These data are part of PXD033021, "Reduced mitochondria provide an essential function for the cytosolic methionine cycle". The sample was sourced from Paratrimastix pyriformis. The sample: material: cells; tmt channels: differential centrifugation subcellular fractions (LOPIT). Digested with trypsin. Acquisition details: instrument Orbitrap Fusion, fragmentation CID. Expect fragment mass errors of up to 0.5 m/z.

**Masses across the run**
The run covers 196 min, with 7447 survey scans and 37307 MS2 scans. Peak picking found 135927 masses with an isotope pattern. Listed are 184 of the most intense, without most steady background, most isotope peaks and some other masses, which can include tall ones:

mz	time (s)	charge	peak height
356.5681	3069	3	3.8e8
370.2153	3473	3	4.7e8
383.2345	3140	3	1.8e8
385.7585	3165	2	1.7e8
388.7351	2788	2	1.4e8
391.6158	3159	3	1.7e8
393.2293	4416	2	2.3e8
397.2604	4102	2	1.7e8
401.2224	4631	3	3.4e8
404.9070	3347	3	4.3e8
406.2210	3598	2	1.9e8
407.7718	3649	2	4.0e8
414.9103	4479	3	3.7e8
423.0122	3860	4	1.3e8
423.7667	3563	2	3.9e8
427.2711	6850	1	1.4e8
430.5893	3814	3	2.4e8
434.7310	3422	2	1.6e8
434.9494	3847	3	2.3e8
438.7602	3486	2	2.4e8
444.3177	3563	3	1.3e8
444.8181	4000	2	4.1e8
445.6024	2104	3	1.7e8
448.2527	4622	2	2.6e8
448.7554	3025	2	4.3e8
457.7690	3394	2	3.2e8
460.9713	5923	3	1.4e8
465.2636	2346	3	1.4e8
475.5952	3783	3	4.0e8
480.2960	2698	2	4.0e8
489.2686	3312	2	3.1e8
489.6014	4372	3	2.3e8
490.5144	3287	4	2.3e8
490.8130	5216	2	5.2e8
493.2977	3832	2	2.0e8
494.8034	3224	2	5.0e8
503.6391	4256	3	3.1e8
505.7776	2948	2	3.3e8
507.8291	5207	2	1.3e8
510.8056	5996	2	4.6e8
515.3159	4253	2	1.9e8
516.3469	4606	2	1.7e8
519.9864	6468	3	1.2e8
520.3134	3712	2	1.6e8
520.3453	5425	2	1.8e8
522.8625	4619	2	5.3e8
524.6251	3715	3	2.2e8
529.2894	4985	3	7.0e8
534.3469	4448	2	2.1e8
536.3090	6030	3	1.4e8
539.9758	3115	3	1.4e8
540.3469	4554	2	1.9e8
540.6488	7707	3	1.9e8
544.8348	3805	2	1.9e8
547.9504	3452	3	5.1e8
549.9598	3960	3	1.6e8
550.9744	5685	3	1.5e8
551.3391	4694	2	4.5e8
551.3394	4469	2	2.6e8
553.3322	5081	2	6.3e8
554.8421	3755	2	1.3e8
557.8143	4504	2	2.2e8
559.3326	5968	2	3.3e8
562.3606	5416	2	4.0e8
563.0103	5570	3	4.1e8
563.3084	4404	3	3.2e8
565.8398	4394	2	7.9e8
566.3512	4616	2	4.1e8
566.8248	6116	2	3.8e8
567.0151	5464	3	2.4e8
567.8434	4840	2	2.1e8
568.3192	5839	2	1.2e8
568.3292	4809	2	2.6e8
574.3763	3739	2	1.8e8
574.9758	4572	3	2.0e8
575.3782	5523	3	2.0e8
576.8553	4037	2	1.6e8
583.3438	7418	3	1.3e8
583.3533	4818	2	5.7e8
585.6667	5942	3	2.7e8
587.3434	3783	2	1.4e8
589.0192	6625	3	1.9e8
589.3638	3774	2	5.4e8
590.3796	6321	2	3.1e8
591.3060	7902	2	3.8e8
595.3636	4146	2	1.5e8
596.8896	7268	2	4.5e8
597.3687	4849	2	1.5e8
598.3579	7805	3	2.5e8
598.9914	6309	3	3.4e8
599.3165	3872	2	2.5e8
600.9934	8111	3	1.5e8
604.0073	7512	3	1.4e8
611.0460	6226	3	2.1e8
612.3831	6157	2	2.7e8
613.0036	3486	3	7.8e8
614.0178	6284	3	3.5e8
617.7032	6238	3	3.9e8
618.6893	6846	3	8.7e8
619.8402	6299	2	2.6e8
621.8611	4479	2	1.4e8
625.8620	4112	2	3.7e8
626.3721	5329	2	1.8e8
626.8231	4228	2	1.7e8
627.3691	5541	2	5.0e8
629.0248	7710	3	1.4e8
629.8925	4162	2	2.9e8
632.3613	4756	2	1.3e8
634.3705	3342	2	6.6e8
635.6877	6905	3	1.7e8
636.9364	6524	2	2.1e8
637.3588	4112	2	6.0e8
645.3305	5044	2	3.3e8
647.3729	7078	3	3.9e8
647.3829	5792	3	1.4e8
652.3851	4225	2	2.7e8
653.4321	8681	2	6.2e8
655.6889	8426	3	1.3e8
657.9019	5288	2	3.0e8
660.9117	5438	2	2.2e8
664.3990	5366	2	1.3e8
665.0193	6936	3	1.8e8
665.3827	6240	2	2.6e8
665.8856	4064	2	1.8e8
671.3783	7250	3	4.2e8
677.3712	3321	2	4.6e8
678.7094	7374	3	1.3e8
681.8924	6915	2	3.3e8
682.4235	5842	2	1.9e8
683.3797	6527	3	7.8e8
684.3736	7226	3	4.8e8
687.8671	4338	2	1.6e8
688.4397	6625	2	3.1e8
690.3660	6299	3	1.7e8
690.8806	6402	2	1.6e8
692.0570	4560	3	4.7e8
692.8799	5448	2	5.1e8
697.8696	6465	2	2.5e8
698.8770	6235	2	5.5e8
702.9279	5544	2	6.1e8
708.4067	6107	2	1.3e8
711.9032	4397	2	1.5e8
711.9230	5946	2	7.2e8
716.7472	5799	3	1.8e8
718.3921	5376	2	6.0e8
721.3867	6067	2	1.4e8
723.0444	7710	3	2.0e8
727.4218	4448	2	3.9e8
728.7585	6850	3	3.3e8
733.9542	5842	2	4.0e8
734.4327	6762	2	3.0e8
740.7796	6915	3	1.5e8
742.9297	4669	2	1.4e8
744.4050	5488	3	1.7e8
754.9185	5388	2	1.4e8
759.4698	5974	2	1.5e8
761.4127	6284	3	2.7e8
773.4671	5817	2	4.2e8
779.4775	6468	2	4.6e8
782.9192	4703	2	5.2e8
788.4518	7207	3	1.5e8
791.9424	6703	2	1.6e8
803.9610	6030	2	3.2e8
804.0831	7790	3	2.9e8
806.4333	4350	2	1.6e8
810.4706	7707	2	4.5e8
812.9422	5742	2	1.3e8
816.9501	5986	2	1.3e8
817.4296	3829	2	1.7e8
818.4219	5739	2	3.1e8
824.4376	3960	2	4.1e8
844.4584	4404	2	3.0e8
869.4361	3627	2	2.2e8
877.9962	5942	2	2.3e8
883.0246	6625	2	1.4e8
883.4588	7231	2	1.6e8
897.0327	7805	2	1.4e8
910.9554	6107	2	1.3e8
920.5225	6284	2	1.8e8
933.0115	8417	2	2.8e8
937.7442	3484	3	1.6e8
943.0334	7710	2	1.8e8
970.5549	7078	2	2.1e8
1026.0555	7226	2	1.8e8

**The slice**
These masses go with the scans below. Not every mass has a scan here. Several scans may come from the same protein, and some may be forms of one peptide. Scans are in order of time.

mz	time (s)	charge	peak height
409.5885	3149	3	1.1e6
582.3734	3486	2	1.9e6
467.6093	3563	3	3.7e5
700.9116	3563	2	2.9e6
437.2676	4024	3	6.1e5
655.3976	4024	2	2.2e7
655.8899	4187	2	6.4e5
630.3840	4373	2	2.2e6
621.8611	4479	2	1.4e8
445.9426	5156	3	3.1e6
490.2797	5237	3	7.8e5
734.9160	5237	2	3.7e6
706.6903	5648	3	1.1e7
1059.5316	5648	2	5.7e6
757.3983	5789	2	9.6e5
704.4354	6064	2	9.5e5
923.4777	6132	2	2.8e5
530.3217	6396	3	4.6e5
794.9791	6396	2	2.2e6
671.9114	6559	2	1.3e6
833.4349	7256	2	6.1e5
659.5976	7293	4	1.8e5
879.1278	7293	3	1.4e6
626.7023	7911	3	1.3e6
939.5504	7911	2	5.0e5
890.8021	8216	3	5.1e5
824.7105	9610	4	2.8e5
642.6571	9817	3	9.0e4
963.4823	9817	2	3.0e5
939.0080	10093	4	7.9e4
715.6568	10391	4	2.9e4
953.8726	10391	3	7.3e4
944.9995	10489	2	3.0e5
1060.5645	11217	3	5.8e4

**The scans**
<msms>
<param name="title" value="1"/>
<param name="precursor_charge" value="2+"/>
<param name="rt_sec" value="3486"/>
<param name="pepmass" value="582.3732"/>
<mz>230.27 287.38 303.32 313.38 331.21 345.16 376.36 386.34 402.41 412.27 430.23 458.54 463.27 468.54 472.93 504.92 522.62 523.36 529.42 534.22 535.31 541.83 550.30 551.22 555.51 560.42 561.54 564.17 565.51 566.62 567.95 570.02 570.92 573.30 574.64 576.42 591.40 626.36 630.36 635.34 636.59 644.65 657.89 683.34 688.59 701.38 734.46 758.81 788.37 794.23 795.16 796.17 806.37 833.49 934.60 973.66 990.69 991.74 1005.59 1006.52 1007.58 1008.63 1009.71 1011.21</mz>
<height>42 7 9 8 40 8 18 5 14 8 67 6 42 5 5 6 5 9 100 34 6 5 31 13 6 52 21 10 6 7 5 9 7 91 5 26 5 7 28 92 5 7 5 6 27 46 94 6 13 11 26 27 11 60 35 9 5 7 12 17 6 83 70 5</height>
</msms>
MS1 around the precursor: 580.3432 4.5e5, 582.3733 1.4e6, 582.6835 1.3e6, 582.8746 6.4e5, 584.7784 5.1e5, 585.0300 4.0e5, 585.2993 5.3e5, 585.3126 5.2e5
Interpreted peaks: 529.42 (b3), 734.46 (y5), 635.34 (y4), 573.30 (precursor-H2O 2+), 430.23 (b2), 833.49 (y6), 701.38 (b5), 463.27 (y2), 331.21 (b1), 534.22 (y3), 630.36 (b4), 376.36 (y1), 788.37 (b6), 303.32 (a1), 412.27 (b2-H2O), 683.34 (b5-H2O), 535.31 (y3 13C)
Suggested sequence: [+229.1629]-TVVTASK[+229.1629] [very high]
Protein: Ribosome biogenesis protein YTM1 (PAPYR_5382, A0ABQ8UKU6)

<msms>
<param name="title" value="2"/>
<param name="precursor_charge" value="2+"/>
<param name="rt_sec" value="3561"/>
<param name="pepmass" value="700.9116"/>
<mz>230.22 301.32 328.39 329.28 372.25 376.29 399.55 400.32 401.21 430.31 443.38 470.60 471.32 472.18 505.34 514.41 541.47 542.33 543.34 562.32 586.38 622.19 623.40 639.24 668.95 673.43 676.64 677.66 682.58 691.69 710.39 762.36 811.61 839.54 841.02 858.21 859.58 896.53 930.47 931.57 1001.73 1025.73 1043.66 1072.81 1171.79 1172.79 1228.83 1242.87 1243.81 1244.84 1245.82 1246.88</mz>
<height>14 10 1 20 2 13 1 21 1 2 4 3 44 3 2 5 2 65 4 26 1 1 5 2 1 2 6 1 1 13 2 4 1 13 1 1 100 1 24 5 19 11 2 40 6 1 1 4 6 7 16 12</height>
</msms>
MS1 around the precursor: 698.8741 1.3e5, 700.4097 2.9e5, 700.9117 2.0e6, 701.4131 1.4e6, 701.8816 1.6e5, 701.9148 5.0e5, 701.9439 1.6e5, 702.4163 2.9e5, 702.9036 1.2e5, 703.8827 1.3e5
Interpreted peaks: 859.58 (y6), 542.33 (b4), 471.32 (b3), 1072.81 (y9), 562.32 (y3), 930.47 (y7), 400.32 (b2), 329.28 (b1), 1001.73 (y8), 839.54 (b7), 376.29 (y1), 1025.73 (b9), 301.32 (a1), 514.41 (a4), 931.57 (y7 13C), 543.34 (b4 13C), 762.36 (y5), 443.38 (a3), 472.18 (b3 13C), 673.43 (y4-H2O), 430.31 (y6 2+), 372.25 (a2), 505.34 (y2), 896.53 (b8), 401.21 (b2 13C)
Suggested sequence: [+229.1629]-VAAAPAEGEK[+229.1629] [very high]
Protein: Ubiquitin-activating enzyme E1 1 (PAPYR_214, A0ABQ8UWM5)

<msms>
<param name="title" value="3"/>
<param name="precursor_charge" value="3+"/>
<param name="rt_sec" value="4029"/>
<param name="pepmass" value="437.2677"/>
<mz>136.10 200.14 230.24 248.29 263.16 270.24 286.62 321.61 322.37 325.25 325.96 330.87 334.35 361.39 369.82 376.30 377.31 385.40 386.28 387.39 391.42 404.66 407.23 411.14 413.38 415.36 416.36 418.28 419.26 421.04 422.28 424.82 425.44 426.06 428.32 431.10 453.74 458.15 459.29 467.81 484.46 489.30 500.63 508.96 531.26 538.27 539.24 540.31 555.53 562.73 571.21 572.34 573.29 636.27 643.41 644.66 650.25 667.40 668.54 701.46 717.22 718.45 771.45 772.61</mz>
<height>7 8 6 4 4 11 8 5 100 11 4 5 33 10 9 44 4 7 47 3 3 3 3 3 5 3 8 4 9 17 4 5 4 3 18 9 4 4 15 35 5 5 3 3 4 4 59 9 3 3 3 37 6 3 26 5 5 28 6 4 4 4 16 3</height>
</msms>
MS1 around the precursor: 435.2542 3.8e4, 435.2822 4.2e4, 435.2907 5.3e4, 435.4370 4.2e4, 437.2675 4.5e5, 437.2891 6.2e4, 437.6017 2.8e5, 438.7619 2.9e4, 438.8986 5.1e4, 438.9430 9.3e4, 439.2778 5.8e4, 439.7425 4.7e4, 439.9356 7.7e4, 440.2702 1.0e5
Interpreted peaks: 322.37 (b4 2+), 539.24 (y2), 386.28 (b5 2+), 376.30 (y1), 572.34 (b3), 467.81 (b6 2+), 334.35 (y3 2+), 667.40 (y3), 643.41 (b4), 771.45 (b5), 459.29 (b2), 270.24 (y2 2+), 361.39 (y4-NH3 2+), 540.31 (y2 13C), 369.82 (y4 2+), 136.10 (imm. Y), 573.29 (b3 13C), 668.54 (y3 13C), 772.61 (b5 13C)
Suggested sequence: [+229.1629]-TQIAQYK[+229.1629] [very high]
Protein: Ubiquitin-activating enzyme E1 1 (PAPYR_214, A0ABQ8UWM5)

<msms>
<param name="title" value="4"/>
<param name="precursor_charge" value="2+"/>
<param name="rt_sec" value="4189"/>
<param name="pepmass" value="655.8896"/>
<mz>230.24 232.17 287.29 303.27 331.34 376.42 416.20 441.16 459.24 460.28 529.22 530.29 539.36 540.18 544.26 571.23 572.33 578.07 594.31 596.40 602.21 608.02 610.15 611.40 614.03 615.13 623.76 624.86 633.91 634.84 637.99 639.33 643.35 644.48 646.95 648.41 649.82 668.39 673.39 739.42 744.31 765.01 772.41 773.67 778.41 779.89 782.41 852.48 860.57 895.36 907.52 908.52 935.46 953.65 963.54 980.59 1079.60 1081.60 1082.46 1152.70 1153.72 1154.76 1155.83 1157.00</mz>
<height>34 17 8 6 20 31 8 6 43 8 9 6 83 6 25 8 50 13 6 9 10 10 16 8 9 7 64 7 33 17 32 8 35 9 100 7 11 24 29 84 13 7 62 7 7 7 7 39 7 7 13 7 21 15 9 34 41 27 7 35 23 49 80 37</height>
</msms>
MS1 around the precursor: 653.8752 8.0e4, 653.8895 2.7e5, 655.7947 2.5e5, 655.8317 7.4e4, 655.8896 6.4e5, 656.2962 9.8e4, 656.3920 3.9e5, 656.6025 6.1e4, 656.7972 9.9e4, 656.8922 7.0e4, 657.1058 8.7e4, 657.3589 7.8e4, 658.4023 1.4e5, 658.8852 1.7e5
Against scan 3, this peptide measures about 0.98 Da heavier. The peaks in common include scan 3's b2, b3, b4, y1 and y2.
Interpreted peaks: 646.95 (precursor-H2O 2+), 739.42 (y4), 539.36 (y2), 772.41 (b5), 572.33 (b3), 459.24 (b2), 852.48 (y5), 643.35 (b4), 980.59 (y6), 376.42 (y1), 544.26 (a3), 668.39 (y3), 935.46 (b6), 331.34 (b1), 907.52 (a6), 963.54 (y6-NH3), 644.48 (b4 13C), 460.28 (b2 13C), 540.18 (y2 13C), 441.16 (b2-H2O), 303.27 (a1)
Suggested sequence: [+229.1629]-TQIAQ[+0.9840]YK[+229.1629] [very high]
Protein: Ubiquitin-activating enzyme E1 1 (PAPYR_214, A0ABQ8UWM5)

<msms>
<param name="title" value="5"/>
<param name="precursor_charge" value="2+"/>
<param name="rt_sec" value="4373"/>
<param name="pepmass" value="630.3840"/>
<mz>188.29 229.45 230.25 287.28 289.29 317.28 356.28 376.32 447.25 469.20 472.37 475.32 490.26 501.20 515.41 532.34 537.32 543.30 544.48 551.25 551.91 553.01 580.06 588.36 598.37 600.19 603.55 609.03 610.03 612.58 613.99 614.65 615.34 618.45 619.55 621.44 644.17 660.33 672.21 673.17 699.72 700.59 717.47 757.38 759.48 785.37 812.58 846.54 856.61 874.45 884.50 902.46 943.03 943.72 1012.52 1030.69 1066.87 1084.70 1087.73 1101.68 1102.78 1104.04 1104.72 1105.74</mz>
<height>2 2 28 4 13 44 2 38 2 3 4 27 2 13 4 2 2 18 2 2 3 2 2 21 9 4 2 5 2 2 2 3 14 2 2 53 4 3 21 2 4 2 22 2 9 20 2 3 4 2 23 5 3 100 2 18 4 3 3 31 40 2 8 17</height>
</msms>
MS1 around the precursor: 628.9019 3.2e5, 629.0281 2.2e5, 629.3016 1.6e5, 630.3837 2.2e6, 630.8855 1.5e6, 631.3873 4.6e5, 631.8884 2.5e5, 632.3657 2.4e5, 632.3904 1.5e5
Interpreted peaks: 943.72 (y6), 621.44 (precursor-H2O 2+), 317.28 (b1), 376.32 (y1), 475.32 (y2), 884.50 (b6), 717.47 (y4), 672.21 (b4), 588.36 (y3), 785.37 (b5), 543.30 (b3), 289.29 (a1), 515.41 (a3), 472.37 (y6 2+), 846.54 (y5), 757.38 (a5), 673.17 (b4 13C), 544.48 (b3 13C)
Suggested sequence: [+229.1629]-SPEEIVK[+229.1629] [very high]
Protein: Protein OS9-like domain-containing protein (PAPYR_7043, A0ABQ8UHT5)

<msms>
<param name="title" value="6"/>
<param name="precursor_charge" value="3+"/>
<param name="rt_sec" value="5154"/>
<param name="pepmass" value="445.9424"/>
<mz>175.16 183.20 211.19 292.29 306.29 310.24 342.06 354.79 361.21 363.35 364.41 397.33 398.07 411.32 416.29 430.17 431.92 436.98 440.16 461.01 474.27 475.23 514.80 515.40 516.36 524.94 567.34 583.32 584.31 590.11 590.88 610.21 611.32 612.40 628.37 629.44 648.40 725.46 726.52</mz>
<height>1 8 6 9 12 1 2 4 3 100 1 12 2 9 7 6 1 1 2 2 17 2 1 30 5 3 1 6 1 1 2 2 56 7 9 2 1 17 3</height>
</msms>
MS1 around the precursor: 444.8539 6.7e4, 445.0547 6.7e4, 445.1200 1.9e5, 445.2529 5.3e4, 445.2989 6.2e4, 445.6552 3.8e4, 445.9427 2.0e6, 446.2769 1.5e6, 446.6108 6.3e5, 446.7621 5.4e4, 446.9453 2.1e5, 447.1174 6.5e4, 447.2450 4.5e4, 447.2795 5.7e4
Interpreted peaks: 363.35 (y6 2+), 611.32 (b3), 515.40 (y4), 474.27 (b2), 725.46 (y6), 306.29 (b3 2+ or y5-NH3 2+), 411.32 (b5 2+), 628.37 (y5), 612.40 (b3 13C), 416.29 (y3), 583.32 (a3), 516.36 (y4 13C), 361.21 (b1), 726.52 (y6 13C), 524.94 (b7 2+), 475.23 (b2 13C), 461.01 (b6 2+), 629.44 (y5 13C)
Suggested sequence: [+229.1629]-MLHPLVQLR [very high]
Protein: Ribosome biogenesis protein YTM1 (PAPYR_5382, A0ABQ8UKU6)

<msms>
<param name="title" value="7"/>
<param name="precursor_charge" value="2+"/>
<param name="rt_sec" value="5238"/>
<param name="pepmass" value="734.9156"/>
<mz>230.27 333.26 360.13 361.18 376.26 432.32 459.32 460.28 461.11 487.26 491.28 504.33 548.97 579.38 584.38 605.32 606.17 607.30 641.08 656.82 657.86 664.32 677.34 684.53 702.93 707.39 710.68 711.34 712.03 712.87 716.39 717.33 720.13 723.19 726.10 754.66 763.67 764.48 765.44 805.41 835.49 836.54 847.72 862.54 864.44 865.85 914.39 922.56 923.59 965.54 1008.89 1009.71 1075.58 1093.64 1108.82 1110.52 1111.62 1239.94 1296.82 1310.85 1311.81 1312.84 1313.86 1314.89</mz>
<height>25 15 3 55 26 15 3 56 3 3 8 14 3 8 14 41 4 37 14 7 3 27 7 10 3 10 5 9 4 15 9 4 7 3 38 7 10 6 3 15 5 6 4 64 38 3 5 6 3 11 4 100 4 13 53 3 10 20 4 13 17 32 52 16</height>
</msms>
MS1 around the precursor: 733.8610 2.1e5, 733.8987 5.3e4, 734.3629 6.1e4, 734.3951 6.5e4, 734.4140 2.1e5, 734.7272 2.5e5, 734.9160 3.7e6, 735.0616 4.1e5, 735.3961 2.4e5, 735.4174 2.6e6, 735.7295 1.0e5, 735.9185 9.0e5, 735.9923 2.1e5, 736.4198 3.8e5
Interpreted peaks: 1009.71 (y7), 862.54 (y6), 460.28 (b2), 361.18 (b1), 1108.82 (y8), 605.32 (y3), 864.44 (b6), 726.10 (precursor-H2O 2+), 607.30 (b3), 664.32 (b4), 376.26 (y1), 432.32 (a2), 333.26 (a1), 805.41 (y5), 504.33 (y2), 1093.64 (b8), 965.54 (b7), 707.39 (a5), 716.39 (y4-H2O), 579.38 (a3), 836.54 (a6), 606.17 (y3 13C), 1075.58 (b8-H2O), 461.11 (b2 13C), 487.26 (y2-NH3)
Suggested sequence: [+229.1629]-MVFGAETQK[+229.1629] [very high]
Protein: Ubiquitin-activating enzyme E1 1 (PAPYR_214, A0ABQ8UWM5)

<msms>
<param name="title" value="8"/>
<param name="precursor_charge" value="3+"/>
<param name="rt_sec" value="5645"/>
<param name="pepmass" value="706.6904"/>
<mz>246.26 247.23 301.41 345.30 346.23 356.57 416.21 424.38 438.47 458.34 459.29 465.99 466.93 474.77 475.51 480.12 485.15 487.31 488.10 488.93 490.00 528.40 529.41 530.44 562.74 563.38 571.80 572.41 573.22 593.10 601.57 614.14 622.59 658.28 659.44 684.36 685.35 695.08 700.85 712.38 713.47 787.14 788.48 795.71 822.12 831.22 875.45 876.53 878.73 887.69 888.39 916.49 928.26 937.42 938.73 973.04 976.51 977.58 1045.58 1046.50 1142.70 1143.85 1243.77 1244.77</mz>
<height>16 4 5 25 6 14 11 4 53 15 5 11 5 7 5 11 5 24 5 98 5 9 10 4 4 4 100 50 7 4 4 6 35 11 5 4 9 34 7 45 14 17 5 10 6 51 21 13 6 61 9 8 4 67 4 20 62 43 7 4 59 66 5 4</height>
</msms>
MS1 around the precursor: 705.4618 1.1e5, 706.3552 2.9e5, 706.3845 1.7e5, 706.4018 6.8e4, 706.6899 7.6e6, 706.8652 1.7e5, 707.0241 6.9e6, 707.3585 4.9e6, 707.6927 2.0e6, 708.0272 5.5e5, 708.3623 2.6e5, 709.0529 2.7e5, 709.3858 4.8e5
Interpreted peaks: 571.80 (y10 2+), 488.93 (b7 2+), 937.42 (b15 2+), 976.51 (b7), 887.69 (b14 2+), 1142.70 (y10), 438.47 (b6 2+), 831.22 (b13 2+), 712.38 (b5), 977.58 (b7 13C), 622.59 (y11 2+), 345.30 (y3), 487.31 (b3), 875.45 (b6), 246.26 (y2), 458.34 (y4), 713.47 (b5 13C), 876.53 (b6 13C), 658.28 (y6), 416.21 (b2), 529.41 (y5), 795.71 (b12 2+), 528.40 (b8-H2O 2+), 916.49 (y8), 1045.58 (y9), 659.44 (y6 13C), 1243.77 (y11), 1244.77 (y11 13C), 1046.50 (y9 13C), 530.44 (y5 13C)
Suggested sequence: [+229.1629]-ADAPQYTPEEEEALVAR [very high]
Protein: Ubiquitin-activating enzyme E1 1 (PAPYR_214, A0ABQ8UWM5)

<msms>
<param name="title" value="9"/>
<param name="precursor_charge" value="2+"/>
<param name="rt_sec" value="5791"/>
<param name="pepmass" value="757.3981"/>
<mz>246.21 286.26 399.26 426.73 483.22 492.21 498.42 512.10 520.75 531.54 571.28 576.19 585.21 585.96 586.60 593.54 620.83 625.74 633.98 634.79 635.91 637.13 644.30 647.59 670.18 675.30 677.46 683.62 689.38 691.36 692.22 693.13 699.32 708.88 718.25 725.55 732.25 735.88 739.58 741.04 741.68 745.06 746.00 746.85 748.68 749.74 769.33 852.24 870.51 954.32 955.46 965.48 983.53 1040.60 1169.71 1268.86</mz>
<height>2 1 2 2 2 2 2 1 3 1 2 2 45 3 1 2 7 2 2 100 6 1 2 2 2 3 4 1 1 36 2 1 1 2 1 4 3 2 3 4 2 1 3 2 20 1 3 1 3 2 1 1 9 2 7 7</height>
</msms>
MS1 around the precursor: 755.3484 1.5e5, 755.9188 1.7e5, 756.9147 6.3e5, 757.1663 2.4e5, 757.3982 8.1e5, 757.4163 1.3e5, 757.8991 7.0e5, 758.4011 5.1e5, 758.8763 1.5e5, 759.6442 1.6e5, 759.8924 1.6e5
Interpreted peaks: 634.79 (b10 2+), 585.21 (b9 2+), 691.36 (b11 2+), 748.68 (precursor-H2O 2+), 983.53 (b7), 1169.71 (b9), 1268.86 (b10), 769.33 (b5), 870.51 (b6), 670.18 (b4), 1040.60 (b8), 246.21 (y2)
Suggested sequence: [+229.1629]-MHGDVTLGEVIN [very high]
Protein: Ubiquitin-activating enzyme E1 1 (PAPYR_214, A0ABQ8UWM5)

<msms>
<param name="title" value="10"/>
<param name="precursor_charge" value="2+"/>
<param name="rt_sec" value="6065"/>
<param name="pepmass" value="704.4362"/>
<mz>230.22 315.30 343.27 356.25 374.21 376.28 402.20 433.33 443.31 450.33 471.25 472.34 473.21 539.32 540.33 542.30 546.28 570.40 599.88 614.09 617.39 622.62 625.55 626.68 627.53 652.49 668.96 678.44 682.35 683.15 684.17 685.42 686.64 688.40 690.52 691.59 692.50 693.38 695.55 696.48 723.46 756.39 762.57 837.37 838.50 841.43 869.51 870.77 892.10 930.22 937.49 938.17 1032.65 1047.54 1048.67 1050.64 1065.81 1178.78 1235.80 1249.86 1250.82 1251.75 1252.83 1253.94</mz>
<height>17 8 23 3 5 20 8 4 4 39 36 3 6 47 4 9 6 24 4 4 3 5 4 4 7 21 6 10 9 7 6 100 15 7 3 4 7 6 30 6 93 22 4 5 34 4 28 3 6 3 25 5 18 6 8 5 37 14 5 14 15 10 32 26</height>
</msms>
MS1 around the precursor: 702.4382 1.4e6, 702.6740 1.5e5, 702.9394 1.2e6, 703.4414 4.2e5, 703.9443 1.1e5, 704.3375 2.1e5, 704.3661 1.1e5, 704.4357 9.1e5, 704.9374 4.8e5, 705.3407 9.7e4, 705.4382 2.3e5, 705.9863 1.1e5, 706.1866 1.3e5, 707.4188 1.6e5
Interpreted peaks: 685.42 (b4), 723.46 (y4), 539.32 (y2), 1065.81 (y7), 471.25 (b2), 838.50 (y5), 695.55 (precursor-H2O 2+), 869.51 (b6), 937.49 (y6), 570.40 (b3), 343.27 (b1), 756.39 (b5), 652.49 (y3), 376.28 (y1), 1032.65 (b7), 542.30 (a3), 315.30 (a1), 1048.67 (y7-NH3), 1047.54 (y7-H2O), 443.31 (a2), 540.33 (y2 13C), 472.34 (b2 13C)
Suggested sequence: [+229.1629]-LQVDAIYK[+229.1629] [very high]
Protein: SNF2 N-terminal domain-containing protein (PAPYR_5835, A0ABQ8UGS4)

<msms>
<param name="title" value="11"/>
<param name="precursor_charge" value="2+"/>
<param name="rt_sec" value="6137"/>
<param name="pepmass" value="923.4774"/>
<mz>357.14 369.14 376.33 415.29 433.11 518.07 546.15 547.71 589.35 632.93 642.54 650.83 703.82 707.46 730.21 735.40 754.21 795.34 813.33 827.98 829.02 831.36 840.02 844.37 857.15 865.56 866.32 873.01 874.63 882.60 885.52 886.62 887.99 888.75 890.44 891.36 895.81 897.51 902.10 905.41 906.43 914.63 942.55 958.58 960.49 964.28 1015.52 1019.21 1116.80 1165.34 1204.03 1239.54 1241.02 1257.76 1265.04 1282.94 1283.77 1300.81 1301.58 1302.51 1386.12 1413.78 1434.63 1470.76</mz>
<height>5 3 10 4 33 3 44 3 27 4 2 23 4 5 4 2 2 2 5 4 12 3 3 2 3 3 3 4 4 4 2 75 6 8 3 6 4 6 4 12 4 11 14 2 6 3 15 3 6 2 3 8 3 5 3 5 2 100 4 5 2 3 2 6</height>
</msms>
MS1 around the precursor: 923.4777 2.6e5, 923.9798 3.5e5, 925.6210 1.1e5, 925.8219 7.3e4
Interpreted peaks: 1300.81 (y10), 886.62 (y6), 546.15 (b4), 433.11 (b3), 589.35 (y3), 650.83 (y10 2+), 1015.52 (y7), 942.55 (b8-H2O), 829.02 (y13 2+), 914.63 (precursor-H2O 2+), 376.33 (y1), 1239.54 (b11-H2O), 1470.76 (b13), 960.49 (b8), 1116.80 (y8), 813.33 (b7-H2O), 1257.76 (b11), 415.29 (b3-H2O), 1413.78 (y11), 831.36 (b7)
Suggested sequence: [+42.0106]-M[+15.9949]QDLPSTEPTVNVK[+229.1629] [very high]
Protein: Ribosome biogenesis protein YTM1 (PAPYR_5382, A0ABQ8UKU6)

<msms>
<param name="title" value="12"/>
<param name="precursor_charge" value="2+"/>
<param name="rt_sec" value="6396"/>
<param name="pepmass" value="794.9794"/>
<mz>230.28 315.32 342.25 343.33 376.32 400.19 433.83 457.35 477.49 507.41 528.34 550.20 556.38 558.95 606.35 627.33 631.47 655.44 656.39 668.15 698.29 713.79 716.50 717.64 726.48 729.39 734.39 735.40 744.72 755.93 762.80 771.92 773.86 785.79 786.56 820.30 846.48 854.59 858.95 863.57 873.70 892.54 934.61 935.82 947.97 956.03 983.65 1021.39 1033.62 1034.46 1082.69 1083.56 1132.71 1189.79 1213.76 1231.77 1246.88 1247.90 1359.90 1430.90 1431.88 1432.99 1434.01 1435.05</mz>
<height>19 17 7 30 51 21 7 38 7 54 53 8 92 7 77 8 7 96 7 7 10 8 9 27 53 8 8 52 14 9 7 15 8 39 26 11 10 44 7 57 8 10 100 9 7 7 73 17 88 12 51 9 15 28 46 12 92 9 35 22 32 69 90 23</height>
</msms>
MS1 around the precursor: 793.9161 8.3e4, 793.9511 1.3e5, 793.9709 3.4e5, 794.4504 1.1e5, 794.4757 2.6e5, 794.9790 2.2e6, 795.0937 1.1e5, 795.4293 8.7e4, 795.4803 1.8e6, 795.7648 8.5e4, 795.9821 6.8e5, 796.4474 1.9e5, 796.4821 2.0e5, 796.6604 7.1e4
Interpreted peaks: 934.61 (y6), 655.44 (b5), 1246.88 (y10), 556.38 (b4), 1033.62 (y7), 606.35 (y3), 983.65 (b8), 863.57 (y5), 507.41 (y2), 726.48 (b6), 735.40 (y4), 376.32 (y1), 1082.69 (b9), 1213.76 (b10), 854.59 (b7), 785.79 (precursor-H2O 2+), 457.35 (b3), 343.33 (b1), 1189.79 (y9), 400.19 (b2), 315.32 (a1), 1132.71 (y8), 1034.46 (y7 13C), 846.48 (y5-NH3), 1247.90 (y10 13C), 1083.56 (b9 13C), 656.39 (b5 13C)
Suggested sequence: [+229.1629]-LGGVVAQEVMK[+229.1629] [very high]
Protein: Ubiquitin-activating enzyme E1 1 (PAPYR_214, A0ABQ8UWM5)

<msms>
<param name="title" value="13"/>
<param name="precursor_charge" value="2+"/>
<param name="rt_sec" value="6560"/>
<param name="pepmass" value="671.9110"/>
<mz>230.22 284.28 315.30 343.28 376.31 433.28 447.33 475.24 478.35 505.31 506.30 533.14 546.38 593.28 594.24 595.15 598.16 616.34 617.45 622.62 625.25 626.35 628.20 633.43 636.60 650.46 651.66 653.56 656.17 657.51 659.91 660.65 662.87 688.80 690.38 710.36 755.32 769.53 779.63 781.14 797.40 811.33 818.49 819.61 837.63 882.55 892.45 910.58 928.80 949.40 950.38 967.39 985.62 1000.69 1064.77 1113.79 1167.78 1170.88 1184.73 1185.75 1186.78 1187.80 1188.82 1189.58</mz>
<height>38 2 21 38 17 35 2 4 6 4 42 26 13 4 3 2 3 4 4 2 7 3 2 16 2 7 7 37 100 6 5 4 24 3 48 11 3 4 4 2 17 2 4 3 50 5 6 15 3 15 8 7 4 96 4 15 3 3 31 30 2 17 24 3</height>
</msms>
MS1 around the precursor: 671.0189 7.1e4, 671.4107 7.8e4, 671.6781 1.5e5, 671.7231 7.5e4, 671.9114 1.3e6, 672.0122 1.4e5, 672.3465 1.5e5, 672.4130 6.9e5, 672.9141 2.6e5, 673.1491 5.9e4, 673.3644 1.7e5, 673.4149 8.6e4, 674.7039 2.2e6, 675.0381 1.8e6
Interpreted peaks: 1000.69 (y7), 837.63 (y6), 690.38 (y5), 506.30 (b2), 343.28 (b1), 653.56 (b3), 433.28 (y2), 662.87 (precursor-H2O 2+), 315.30 (a1), 797.40 (b5), 376.31 (y1), 633.43 (y4), 910.58 (b6), 546.38 (y3), 710.36 (b4), 478.35 (a2), 892.45 (b6-H2O), 882.55 (a6), 616.34 (y4-NH3), 769.53 (a5)
Suggested sequence: [+229.1629]-IYFGSIGK[+229.1629] [very high]
Protein: Soluble calcium-activated nucleotidase 1 (PAPYR_2340, A0ABQ8UVA0)

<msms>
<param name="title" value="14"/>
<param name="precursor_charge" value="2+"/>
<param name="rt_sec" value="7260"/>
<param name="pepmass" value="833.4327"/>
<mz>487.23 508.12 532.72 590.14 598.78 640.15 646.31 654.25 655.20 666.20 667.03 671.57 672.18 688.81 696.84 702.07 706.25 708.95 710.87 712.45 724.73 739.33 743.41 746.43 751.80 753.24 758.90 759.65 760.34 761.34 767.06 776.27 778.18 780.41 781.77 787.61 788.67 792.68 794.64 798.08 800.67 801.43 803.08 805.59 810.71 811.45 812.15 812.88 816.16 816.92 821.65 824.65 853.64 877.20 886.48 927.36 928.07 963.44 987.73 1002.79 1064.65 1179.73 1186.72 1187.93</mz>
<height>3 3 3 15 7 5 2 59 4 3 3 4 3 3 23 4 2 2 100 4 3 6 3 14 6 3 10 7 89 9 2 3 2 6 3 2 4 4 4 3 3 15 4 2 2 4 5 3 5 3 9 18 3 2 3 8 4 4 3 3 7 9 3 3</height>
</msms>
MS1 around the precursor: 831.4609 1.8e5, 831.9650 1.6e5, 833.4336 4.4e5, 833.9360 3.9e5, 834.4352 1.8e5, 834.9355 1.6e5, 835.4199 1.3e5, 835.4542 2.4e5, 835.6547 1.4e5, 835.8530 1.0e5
Interpreted peaks: 710.87 (b9 2+), 760.34 (b10 2+), 654.25 (b8 2+), 824.65 (precursor-H2O 2+), 590.14 (b7 2+), 1179.73 (b7), 927.36 (b5), 1064.65 (b6), 739.33 (y6), 780.41 (b4), 886.48 (y7)
Suggested sequence: [+229.1629]-FQQFFHDQIVQ [high]
Protein: Ubiquitin-activating enzyme E1 1 (PAPYR_214, A0ABQ8UWM5)

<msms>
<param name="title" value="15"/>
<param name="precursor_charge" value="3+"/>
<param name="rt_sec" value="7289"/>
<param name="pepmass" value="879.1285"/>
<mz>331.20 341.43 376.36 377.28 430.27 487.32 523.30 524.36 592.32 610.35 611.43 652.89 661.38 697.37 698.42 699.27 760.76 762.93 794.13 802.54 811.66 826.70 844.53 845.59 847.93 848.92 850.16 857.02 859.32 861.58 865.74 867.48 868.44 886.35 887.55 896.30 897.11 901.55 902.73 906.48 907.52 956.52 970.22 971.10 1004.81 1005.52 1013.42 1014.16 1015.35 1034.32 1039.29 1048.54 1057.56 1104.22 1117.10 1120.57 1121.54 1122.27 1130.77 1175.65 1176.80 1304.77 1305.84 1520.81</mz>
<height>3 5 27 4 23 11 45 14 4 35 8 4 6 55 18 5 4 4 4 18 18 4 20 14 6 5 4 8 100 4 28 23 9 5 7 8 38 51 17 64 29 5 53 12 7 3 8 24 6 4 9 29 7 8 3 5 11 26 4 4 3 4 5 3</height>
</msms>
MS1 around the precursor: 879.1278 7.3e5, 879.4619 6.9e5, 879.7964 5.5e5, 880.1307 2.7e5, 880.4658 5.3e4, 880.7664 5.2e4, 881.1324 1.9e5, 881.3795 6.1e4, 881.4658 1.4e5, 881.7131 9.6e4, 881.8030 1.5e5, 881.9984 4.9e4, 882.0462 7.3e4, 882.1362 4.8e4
Interpreted peaks: 906.48 (b7), 697.37 (y4), 970.22 (b17 2+), 901.55 (y6), 523.30 (y2), 610.35 (y3), 907.52 (b7 13C), 865.74 (y14 2+), 376.36 (y1), 430.27 (b2), 844.53 (y5), 802.54 (b14-H2O 2+), 698.42 (y4 13C), 811.66 (b14 2+), 902.73 (y6 13C), 524.36 (y2 13C), 845.59 (y5 13C), 487.32 (b3), 1121.54 (b20-H2O 2+), 1013.42 (b18 2+), 611.43 (y3 13C), 887.55 (b16-H2O 2+), 1130.77 (b20 2+), 1175.65 (b10), 592.32 (y3-H2O), 1304.77 (b11), 377.28 (y1 13C), 760.76 (b13 2+), 652.89 (b11 2+), 1520.81 (b13), 1176.80 (b10 13C), 331.20 (b1)
Suggested sequence: [+229.1629]-TVGPPPQPGDESETLGFSSFK[+229.1629] [very high]
Protein: Soluble calcium-activated nucleotidase 1 (PAPYR_2340, A0ABQ8UVA0)

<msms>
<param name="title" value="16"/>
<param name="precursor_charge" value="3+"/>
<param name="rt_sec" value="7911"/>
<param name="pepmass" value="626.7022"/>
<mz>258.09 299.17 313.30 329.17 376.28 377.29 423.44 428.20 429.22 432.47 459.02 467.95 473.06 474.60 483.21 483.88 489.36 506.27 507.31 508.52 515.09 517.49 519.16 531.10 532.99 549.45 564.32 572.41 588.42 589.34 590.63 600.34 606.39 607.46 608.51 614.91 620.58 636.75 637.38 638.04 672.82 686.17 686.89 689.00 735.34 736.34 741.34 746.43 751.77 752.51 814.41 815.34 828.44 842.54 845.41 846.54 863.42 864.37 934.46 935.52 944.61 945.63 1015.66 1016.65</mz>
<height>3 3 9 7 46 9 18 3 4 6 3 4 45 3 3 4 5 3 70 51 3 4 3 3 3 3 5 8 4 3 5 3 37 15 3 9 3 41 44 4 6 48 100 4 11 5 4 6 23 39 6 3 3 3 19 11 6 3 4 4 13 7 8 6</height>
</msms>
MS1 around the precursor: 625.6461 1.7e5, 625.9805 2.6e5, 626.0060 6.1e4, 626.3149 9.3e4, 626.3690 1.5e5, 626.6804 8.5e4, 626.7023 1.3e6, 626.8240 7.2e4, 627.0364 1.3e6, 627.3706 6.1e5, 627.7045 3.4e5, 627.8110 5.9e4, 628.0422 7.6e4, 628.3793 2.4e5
Relative to scan 12, the neutral mass is about 289.14 Da heavier. Shared peaks include scan 12's y1, y2, y3, y4, y5 and y6. Shifted by that mass: scan 12's b3 to 746.43 (b6 here), b4 to 845.41 (b7 here), b5 to 944.61 (b8 here), b6 to 1015.66 (b9 here).
Interpreted peaks: 686.89 (b12 2+), 507.31 (y2), 376.28 (y1), 473.06 (b8 2+), 636.75 (b11 2+), 606.39 (y3), 751.77 (b13 2+), 845.41 (b7), 423.44 (b7 2+), 607.46 (y3 13C), 944.61 (b8), 846.54 (b7 13C), 735.34 (y4), 614.91 (y10-H2O 2+), 377.29 (y1 13C), 572.41 (b10 2+), 1015.66 (b9), 945.63 (b8 13C), 746.43 (b6), 863.42 (y5), 1016.65 (b9 13C), 736.34 (y4 13C), 517.49 (y7 2+), 934.46 (y6), 864.37 (y5 13C)
Suggested sequence: [+229.1629]-AAFLGGVVAQEVMK[+229.1629] [very high]
Protein: Ubiquitin-activating enzyme E1 1 (PAPYR_214, A0ABQ8UWM5)

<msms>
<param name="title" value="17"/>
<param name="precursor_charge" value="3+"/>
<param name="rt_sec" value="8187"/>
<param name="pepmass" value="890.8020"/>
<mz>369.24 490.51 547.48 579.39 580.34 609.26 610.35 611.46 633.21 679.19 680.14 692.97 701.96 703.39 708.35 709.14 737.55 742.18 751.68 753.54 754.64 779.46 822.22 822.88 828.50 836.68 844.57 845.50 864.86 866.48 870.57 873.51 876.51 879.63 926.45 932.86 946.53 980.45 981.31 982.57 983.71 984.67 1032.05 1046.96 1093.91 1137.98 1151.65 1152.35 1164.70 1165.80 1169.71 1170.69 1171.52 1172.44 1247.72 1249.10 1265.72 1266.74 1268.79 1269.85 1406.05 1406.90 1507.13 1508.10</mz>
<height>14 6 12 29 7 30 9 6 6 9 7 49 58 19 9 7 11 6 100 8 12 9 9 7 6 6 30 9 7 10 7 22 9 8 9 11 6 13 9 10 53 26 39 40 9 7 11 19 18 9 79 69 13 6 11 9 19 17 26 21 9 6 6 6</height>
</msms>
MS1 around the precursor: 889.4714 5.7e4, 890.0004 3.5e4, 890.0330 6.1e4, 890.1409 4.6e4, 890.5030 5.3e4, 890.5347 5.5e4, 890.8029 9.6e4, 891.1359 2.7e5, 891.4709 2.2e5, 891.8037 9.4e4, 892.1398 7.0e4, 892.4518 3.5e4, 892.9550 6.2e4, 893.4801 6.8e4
Interpreted peaks: 751.68 (b12 2+), 1169.71 (y10), 1170.69 (y10 13C), 701.96 (b11 2+), 983.71 (y9), 692.97 (b11-H2O 2+), 1046.96 (b17 2+), 1032.05 (y19 2+), 844.57 (b13 2+), 609.26 (b3), 579.39 (y5), 1268.79 (y11), 984.67 (y9 13C), 1269.85 (y11 13C), 1265.72 (b10), 703.39 (y12 2+), 1164.70 (b9), 1266.74 (b10 13C), 369.24 (y3), 980.45 (b7), 547.48 (b8 2+), 1247.72 (b10-H2O), 1151.65 (b19 2+ or y10-H2O), 866.48 (b6), 610.35 (b3 13C), 1165.80 (b9 13C), 1249.10 (b21 2+), 981.31 (b7 13C), 708.35 (y6), 926.45 (y8), 779.46 (y7), 753.54 (b5), 580.34 (y5 13C), 946.53 (b15 2+)
Suggested sequence: [+229.1629]-YTN[+0.9840]GSINLATHVWGFAEPLPPR [high]
Protein: Ubiquitin-activating enzyme E1 1 (PAPYR_214, A0ABQ8UWM5)

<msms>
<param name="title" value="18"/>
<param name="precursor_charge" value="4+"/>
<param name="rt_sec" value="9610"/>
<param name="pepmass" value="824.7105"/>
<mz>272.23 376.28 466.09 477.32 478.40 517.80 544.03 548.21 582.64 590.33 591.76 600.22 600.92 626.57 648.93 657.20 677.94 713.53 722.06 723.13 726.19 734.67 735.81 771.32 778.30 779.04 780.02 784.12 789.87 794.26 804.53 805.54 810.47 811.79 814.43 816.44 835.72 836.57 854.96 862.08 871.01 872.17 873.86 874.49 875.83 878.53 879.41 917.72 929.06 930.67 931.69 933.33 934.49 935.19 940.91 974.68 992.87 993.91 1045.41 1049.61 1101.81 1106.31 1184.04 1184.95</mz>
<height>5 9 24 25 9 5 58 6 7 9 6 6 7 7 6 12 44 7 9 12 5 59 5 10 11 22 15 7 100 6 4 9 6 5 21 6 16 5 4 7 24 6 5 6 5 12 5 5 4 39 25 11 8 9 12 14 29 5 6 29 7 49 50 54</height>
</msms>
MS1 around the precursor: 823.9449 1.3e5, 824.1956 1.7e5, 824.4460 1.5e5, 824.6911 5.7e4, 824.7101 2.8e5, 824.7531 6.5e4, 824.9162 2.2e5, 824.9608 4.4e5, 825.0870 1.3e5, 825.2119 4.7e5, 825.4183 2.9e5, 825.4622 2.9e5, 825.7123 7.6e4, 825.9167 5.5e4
Interpreted peaks: 544.03 (y8 2+), 1184.04 (b19 2+), 930.67 (y7), 992.87 (b16 2+), 477.32 (y2), 931.69 (y7 13C), 466.09 (y7 2+), 871.01 (b14 2+ or y14 2+), 814.43 (y13 2+), 835.72 (b13 2+), 657.20 (y10 2+), 933.33 (b7), 478.40 (y2 13C), 590.33 (y3), 376.28 (y1), 934.49 (b7 13C)
Suggested sequence: [+229.1629]-SLTESDATFDFIIANEIIRPGVSLTK[+229.1629] [very high]
Protein: Ribosome biogenesis protein YTM1 (PAPYR_5382, A0ABQ8UKU6)

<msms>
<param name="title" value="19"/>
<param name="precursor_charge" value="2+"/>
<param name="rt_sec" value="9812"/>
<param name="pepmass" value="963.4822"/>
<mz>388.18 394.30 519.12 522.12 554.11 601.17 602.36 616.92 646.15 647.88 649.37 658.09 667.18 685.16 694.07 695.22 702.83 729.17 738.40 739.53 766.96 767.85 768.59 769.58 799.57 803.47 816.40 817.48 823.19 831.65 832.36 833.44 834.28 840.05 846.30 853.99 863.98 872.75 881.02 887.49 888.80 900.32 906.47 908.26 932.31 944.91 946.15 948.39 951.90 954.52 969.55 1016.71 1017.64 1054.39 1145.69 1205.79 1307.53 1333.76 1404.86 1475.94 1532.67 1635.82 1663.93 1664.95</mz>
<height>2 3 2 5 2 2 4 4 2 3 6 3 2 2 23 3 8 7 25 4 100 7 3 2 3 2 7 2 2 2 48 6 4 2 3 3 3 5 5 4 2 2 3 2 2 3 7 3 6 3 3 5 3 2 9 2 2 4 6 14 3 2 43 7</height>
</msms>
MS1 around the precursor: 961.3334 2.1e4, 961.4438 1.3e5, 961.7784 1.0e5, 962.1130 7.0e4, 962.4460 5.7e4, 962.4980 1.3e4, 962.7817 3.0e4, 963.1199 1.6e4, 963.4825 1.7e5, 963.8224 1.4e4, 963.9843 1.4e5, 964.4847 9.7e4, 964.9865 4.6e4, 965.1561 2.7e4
Interpreted peaks: 1663.93 (b14), 694.07 (y7), 1475.94 (b12), 1145.69 (b8), 1664.95 (b14 13C), 816.40 (b5), 1404.86 (b11), 1016.71 (b7), 522.12 (y5), 602.36 (b3), 1333.76 (b10), 887.49 (b6), 954.52 (precursor-H2O 2+), 1017.64 (b7 13C), 394.30 (y3), 695.22 (y7 13C), 1532.67 (b13), 817.48 (b5 13C)
Suggested sequence: [+229.1629]-C[+57.0215]IVTLAEESTAAGMPF [very high]
Protein: Ubiquitin-activating enzyme E1 1 (PAPYR_214, A0ABQ8UWM5)

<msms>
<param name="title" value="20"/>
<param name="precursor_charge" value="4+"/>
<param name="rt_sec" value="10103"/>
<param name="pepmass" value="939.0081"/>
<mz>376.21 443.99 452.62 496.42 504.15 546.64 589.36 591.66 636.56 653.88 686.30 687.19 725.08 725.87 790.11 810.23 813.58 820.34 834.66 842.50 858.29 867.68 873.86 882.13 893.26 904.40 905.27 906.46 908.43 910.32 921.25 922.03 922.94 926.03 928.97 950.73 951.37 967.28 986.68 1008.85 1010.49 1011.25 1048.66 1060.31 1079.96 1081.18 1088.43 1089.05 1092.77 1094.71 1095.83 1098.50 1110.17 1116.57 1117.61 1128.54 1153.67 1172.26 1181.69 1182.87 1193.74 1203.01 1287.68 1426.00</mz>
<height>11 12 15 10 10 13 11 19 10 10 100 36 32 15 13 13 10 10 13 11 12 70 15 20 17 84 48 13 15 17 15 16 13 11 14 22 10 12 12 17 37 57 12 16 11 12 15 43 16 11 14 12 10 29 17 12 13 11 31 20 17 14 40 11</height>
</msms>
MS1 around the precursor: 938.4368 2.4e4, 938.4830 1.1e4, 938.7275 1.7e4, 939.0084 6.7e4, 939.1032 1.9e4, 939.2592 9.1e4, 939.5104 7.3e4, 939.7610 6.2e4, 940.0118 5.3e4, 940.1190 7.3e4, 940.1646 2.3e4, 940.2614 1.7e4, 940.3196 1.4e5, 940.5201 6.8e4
Interpreted peaks: 686.30 (b4), 904.40 (y6), 867.68 (b15 2+), 905.27 (y6 13C), 1010.49 (y17 2+), 687.19 (b4 13C), 725.08 (b12 2+), 1181.69 (b9), 1182.87 (b9 13C), 591.66 (y3 or b9 2+), 1193.74 (y9), 1060.31 (y18 2+), 1092.77 (y8), 1203.01 (y21 2+), 1094.71 (b8), 376.21 (y1), 653.88 (y10 2+)
Suggested sequence: [+229.1629]-FPLVPPTLSPAVEGVPEVGETTITGMPTN[+0.9840]SQK[+229.1629] [moderate] or [+229.1629]-FPLVPPTLSPAVEGVPEVGETTITGMPTNSQ[+0.9840]K[+229.1629] [very low]
The doubt is over which residue is modified.
Protein: Ribosome biogenesis protein YTM1 (PAPYR_5382, A0ABQ8UKU6)

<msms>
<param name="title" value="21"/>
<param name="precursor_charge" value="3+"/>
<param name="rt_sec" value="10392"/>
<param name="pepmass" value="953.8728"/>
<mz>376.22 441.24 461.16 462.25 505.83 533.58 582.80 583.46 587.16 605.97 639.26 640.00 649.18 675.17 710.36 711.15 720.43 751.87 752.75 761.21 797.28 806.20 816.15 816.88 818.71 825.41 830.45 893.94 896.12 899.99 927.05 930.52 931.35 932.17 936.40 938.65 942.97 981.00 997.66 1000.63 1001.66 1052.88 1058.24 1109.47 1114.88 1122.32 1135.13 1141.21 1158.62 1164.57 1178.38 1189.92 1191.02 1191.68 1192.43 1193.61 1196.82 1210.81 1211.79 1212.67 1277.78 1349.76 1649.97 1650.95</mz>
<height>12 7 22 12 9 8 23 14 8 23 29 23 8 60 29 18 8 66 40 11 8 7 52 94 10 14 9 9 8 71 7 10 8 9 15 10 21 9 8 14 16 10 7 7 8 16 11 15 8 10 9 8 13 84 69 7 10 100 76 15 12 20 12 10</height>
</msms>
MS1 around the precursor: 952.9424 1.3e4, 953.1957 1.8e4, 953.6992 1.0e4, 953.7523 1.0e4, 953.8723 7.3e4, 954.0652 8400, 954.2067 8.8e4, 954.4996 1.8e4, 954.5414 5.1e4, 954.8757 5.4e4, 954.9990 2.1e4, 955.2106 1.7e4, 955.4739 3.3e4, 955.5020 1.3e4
Interpreted peaks: 1210.81 (y9), 816.88 (b13-H2O 2+), 1211.79 (y9 13C), 751.87 (b12-H2O 2+), 675.17 (b10 2+), 710.36 (b11 2+), 605.97 (y9 2+), 936.40 (b6), 825.41 (b13 2+), 1000.63 (y7), 1277.78 (b9), 1649.97 (b13), 376.22 (y1), 761.21 (b12 2+), 1650.95 (b13 13C), 930.52 (b15 2+), 1164.57 (b8), 981.00 (b16 2+), 1178.38 (b20 2+), 587.16 (b3)
Suggested sequence: [+229.1629]-ELN[+0.9840]SYVEVLAATEPLTPALIEK[+229.1629] [high]
Protein: Ubiquitin-activating enzyme E1 1 (PAPYR_214, A0ABQ8UWM5)

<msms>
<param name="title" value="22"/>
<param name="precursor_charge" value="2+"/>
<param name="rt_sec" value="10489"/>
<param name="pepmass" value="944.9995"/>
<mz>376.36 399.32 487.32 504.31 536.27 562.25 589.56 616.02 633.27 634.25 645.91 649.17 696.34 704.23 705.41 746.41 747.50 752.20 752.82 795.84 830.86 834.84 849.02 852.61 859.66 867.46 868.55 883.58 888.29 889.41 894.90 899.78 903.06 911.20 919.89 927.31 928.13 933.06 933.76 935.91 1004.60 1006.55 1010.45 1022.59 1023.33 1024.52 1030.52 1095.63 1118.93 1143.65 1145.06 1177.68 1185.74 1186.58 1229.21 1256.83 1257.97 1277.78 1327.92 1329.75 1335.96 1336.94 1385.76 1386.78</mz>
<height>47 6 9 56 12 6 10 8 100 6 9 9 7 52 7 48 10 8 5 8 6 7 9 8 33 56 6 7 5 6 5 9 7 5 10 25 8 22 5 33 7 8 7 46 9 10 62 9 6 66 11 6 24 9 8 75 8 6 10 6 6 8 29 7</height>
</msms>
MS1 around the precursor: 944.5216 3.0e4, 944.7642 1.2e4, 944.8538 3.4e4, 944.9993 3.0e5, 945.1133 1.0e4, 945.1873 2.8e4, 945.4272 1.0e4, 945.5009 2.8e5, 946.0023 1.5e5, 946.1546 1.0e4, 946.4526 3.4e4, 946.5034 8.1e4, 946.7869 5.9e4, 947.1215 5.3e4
Interpreted peaks: 633.27 (b6 or y3), 1256.83 (y8), 1143.65 (b10), 1030.52 (b9), 867.46 (b8), 504.31 (y2), 704.23 (b7), 746.41 (y4), 376.36 (y1), 1022.59 (y6), 859.66 (y5), 935.91 (precursor-H2O 2+), 1385.76 (b12), 1185.74 (y7), 1327.92 (y9), 747.50 (y4 13C), 487.32 (y2-NH3), 1186.58 (y7 13C), 1257.97 (y8 13C), 1386.78 (b12 13C), 705.41 (b7 13C), 1004.60 (y6-H2O), 562.25 (b5), 399.32 (b4), 868.55 (b8 13C)
Suggested sequence: [+42.0106]-AGLDYAAYYLLEQK[+229.1629] [very high]
Protein: SNF2 N-terminal domain-containing protein (PAPYR_5835, A0ABQ8UGS4)

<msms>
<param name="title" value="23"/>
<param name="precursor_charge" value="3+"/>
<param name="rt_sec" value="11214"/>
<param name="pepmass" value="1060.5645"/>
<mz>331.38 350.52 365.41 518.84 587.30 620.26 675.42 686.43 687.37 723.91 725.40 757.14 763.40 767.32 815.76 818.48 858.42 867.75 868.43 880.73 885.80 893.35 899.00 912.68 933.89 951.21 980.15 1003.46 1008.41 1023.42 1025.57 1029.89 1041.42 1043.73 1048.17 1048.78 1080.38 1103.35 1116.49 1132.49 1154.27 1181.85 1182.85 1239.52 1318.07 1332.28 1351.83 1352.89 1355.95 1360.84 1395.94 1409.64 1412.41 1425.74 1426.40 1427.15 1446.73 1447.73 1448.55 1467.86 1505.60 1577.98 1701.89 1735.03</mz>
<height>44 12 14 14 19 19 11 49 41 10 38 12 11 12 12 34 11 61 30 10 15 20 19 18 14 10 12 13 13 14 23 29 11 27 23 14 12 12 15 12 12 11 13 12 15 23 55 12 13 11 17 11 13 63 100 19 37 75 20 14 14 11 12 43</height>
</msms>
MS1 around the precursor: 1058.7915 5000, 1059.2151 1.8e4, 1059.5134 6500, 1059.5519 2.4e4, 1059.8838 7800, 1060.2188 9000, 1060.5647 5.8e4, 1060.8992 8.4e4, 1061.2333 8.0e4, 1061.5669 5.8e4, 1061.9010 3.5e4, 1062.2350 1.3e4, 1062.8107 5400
Interpreted peaks: 1425.74 (b26 2+), 867.75 (b15 2+), 686.43 (b4), 331.38 (y3), 1446.73 (y14), 620.26 (y6), 587.30 (b3), 1577.98 (b13), 1181.85 (b9), 880.73 (b6)
Suggested sequence: [+229.1629]-FPLVPPTLSPAVEGVPEVGETTITGMPTN [high]
Protein: Ribosome biogenesis protein YTM1 (PAPYR_5382, A0ABQ8UKU6)

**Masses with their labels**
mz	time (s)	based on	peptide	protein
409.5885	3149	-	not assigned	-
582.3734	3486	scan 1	[+229.1629]-TVVTASK[+229.1629]	Ribosome biogenesis protein YTM1 (A0ABQ8UKU6)
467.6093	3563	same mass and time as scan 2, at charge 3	[+229.1629]-VAAAPAEGEK[+229.1629]	Ubiquitin-activating enzyme E1 1 (A0ABQ8UWM5)
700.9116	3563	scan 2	[+229.1629]-VAAAPAEGEK[+229.1629]	Ubiquitin-activating enzyme E1 1 (A0ABQ8UWM5)
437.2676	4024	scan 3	[+229.1629]-TQIAQYK[+229.1629]	Ubiquitin-activating enzyme E1 1 (A0ABQ8UWM5)
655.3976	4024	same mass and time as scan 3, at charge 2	[+229.1629]-TQIAQYK[+229.1629]	Ubiquitin-activating enzyme E1 1 (A0ABQ8UWM5)
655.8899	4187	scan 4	[+229.1629]-TQIAQ[+0.9840]YK[+229.1629]	Ubiquitin-activating enzyme E1 1 (A0ABQ8UWM5)
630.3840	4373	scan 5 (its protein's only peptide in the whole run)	[+229.1629]-SPEEIVK[+229.1629]	Protein OS9-like domain-containing protein (A0ABQ8UHT5) (rests on one peptide)
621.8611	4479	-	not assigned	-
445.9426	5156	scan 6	[+229.1629]-MLHPLVQLR	Ribosome biogenesis protein YTM1 (A0ABQ8UKU6)
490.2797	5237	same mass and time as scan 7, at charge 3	[+229.1629]-MVFGAETQK[+229.1629]	Ubiquitin-activating enzyme E1 1 (A0ABQ8UWM5)
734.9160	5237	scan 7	[+229.1629]-MVFGAETQK[+229.1629]	Ubiquitin-activating enzyme E1 1 (A0ABQ8UWM5)
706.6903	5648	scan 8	[+229.1629]-ADAPQYTPEEEEALVAR	Ubiquitin-activating enzyme E1 1 (A0ABQ8UWM5)
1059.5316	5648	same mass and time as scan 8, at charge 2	[+229.1629]-ADAPQYTPEEEEALVAR	Ubiquitin-activating enzyme E1 1 (A0ABQ8UWM5)
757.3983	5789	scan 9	[+229.1629]-MHGDVTLGEVIN	Ubiquitin-activating enzyme E1 1 (A0ABQ8UWM5)
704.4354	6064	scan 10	[+229.1629]-LQVDAIYK[+229.1629]	SNF2 N-terminal domain-containing protein (A0ABQ8UGS4)
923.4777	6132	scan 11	[+42.0106]-M[+15.9949]QDLPSTEPTVNVK[+229.1629]	Ribosome biogenesis protein YTM1 (A0ABQ8UKU6)
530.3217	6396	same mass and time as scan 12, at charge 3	[+229.1629]-LGGVVAQEVMK[+229.1629]	Ubiquitin-activating enzyme E1 1 (A0ABQ8UWM5)
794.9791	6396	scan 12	[+229.1629]-LGGVVAQEVMK[+229.1629]	Ubiquitin-activating enzyme E1 1 (A0ABQ8UWM5)
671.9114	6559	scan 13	[+229.1629]-IYFGSIGK[+229.1629]	Soluble calcium-activated nucleotidase 1 (A0ABQ8UVA0)
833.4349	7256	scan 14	[+229.1629]-FQQFFHDQIVQ	Ubiquitin-activating enzyme E1 1 (A0ABQ8UWM5)
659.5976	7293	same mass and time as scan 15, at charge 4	[+229.1629]-TVGPPPQPGDESETLGFSSFK[+229.1629]	Soluble calcium-activated nucleotidase 1 (A0ABQ8UVA0)
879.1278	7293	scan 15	[+229.1629]-TVGPPPQPGDESETLGFSSFK[+229.1629]	Soluble calcium-activated nucleotidase 1 (A0ABQ8UVA0)
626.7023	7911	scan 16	[+229.1629]-AAFLGGVVAQEVMK[+229.1629]	Ubiquitin-activating enzyme E1 1 (A0ABQ8UWM5)
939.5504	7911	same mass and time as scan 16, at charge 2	[+229.1629]-AAFLGGVVAQEVMK[+229.1629]	Ubiquitin-activating enzyme E1 1 (A0ABQ8UWM5)
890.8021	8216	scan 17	[+229.1629]-YTN[+0.9840]GSINLATHVWGFAEPLPPR	Ubiquitin-activating enzyme E1 1 (A0ABQ8UWM5)
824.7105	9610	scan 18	[+229.1629]-SLTESDATFDFIIANEIIRPGVSLTK[+229.1629]	Ribosome biogenesis protein YTM1 (A0ABQ8UKU6)
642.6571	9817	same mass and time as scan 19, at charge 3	[+229.1629]-C[+57.0215]IVTLAEESTAAGMPF	Ubiquitin-activating enzyme E1 1 (A0ABQ8UWM5)
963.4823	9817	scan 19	[+229.1629]-C[+57.0215]IVTLAEESTAAGMPF	Ubiquitin-activating enzyme E1 1 (A0ABQ8UWM5)
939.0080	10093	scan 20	[+229.1629]-FPLVPPTLSPAVEGVPEVGETTITGMPTN[+0.9840]SQK[+229.1629] (site uncertain)	Ribosome biogenesis protein YTM1 (A0ABQ8UKU6)
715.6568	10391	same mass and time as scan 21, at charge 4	[+229.1629]-ELN[+0.9840]SYVEVLAATEPLTPALIEK[+229.1629]	Ubiquitin-activating enzyme E1 1 (A0ABQ8UWM5)
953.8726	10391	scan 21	[+229.1629]-ELN[+0.9840]SYVEVLAATEPLTPALIEK[+229.1629]	Ubiquitin-activating enzyme E1 1 (A0ABQ8UWM5)
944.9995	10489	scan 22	[+42.0106]-AGLDYAAYYLLEQK[+229.1629]	SNF2 N-terminal domain-containing protein (A0ABQ8UGS4)
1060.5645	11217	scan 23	[+229.1629]-FPLVPPTLSPAVEGVPEVGETTITGMPTN	Ribosome biogenesis protein YTM1 (A0ABQ8UKU6)

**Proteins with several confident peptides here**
- Scans 1, 6, 11, 18, 20 and 23: 6 peptides of Ribosome biogenesis protein YTM1 (PAPYR_5382, A0ABQ8UKU6). These scans cover residues 1-14, 46-71, 161-167, 272-280 and 436-467 of its 510 residues.
- Scans 2, 3, 4, 7, 8, 9, 12, 14, 16, 17, 19 and 21: 11 peptides of Ubiquitin-activating enzyme E1 1 (PAPYR_214, A0ABQ8UWM5). These scans cover residues 104-125, 204-219, 416-429, 471-479, 738-748, 834-843, 847-863, 956-977, 987-993 and 1025-1036 of its 1119 residues.
- Scans 10 and 22: 2 peptides of SNF2 N-terminal domain-containing protein (PAPYR_5835, A0ABQ8UGS4). These scans cover residues 2-15 and 686-693 of its 1322 residues.
- Scans 13 and 15: 2 peptides of Soluble calcium-activated nucleotidase 1 (PAPYR_2340, A0ABQ8UVA0). These scans cover residues 172-179 and 282-302 of its 355 residues.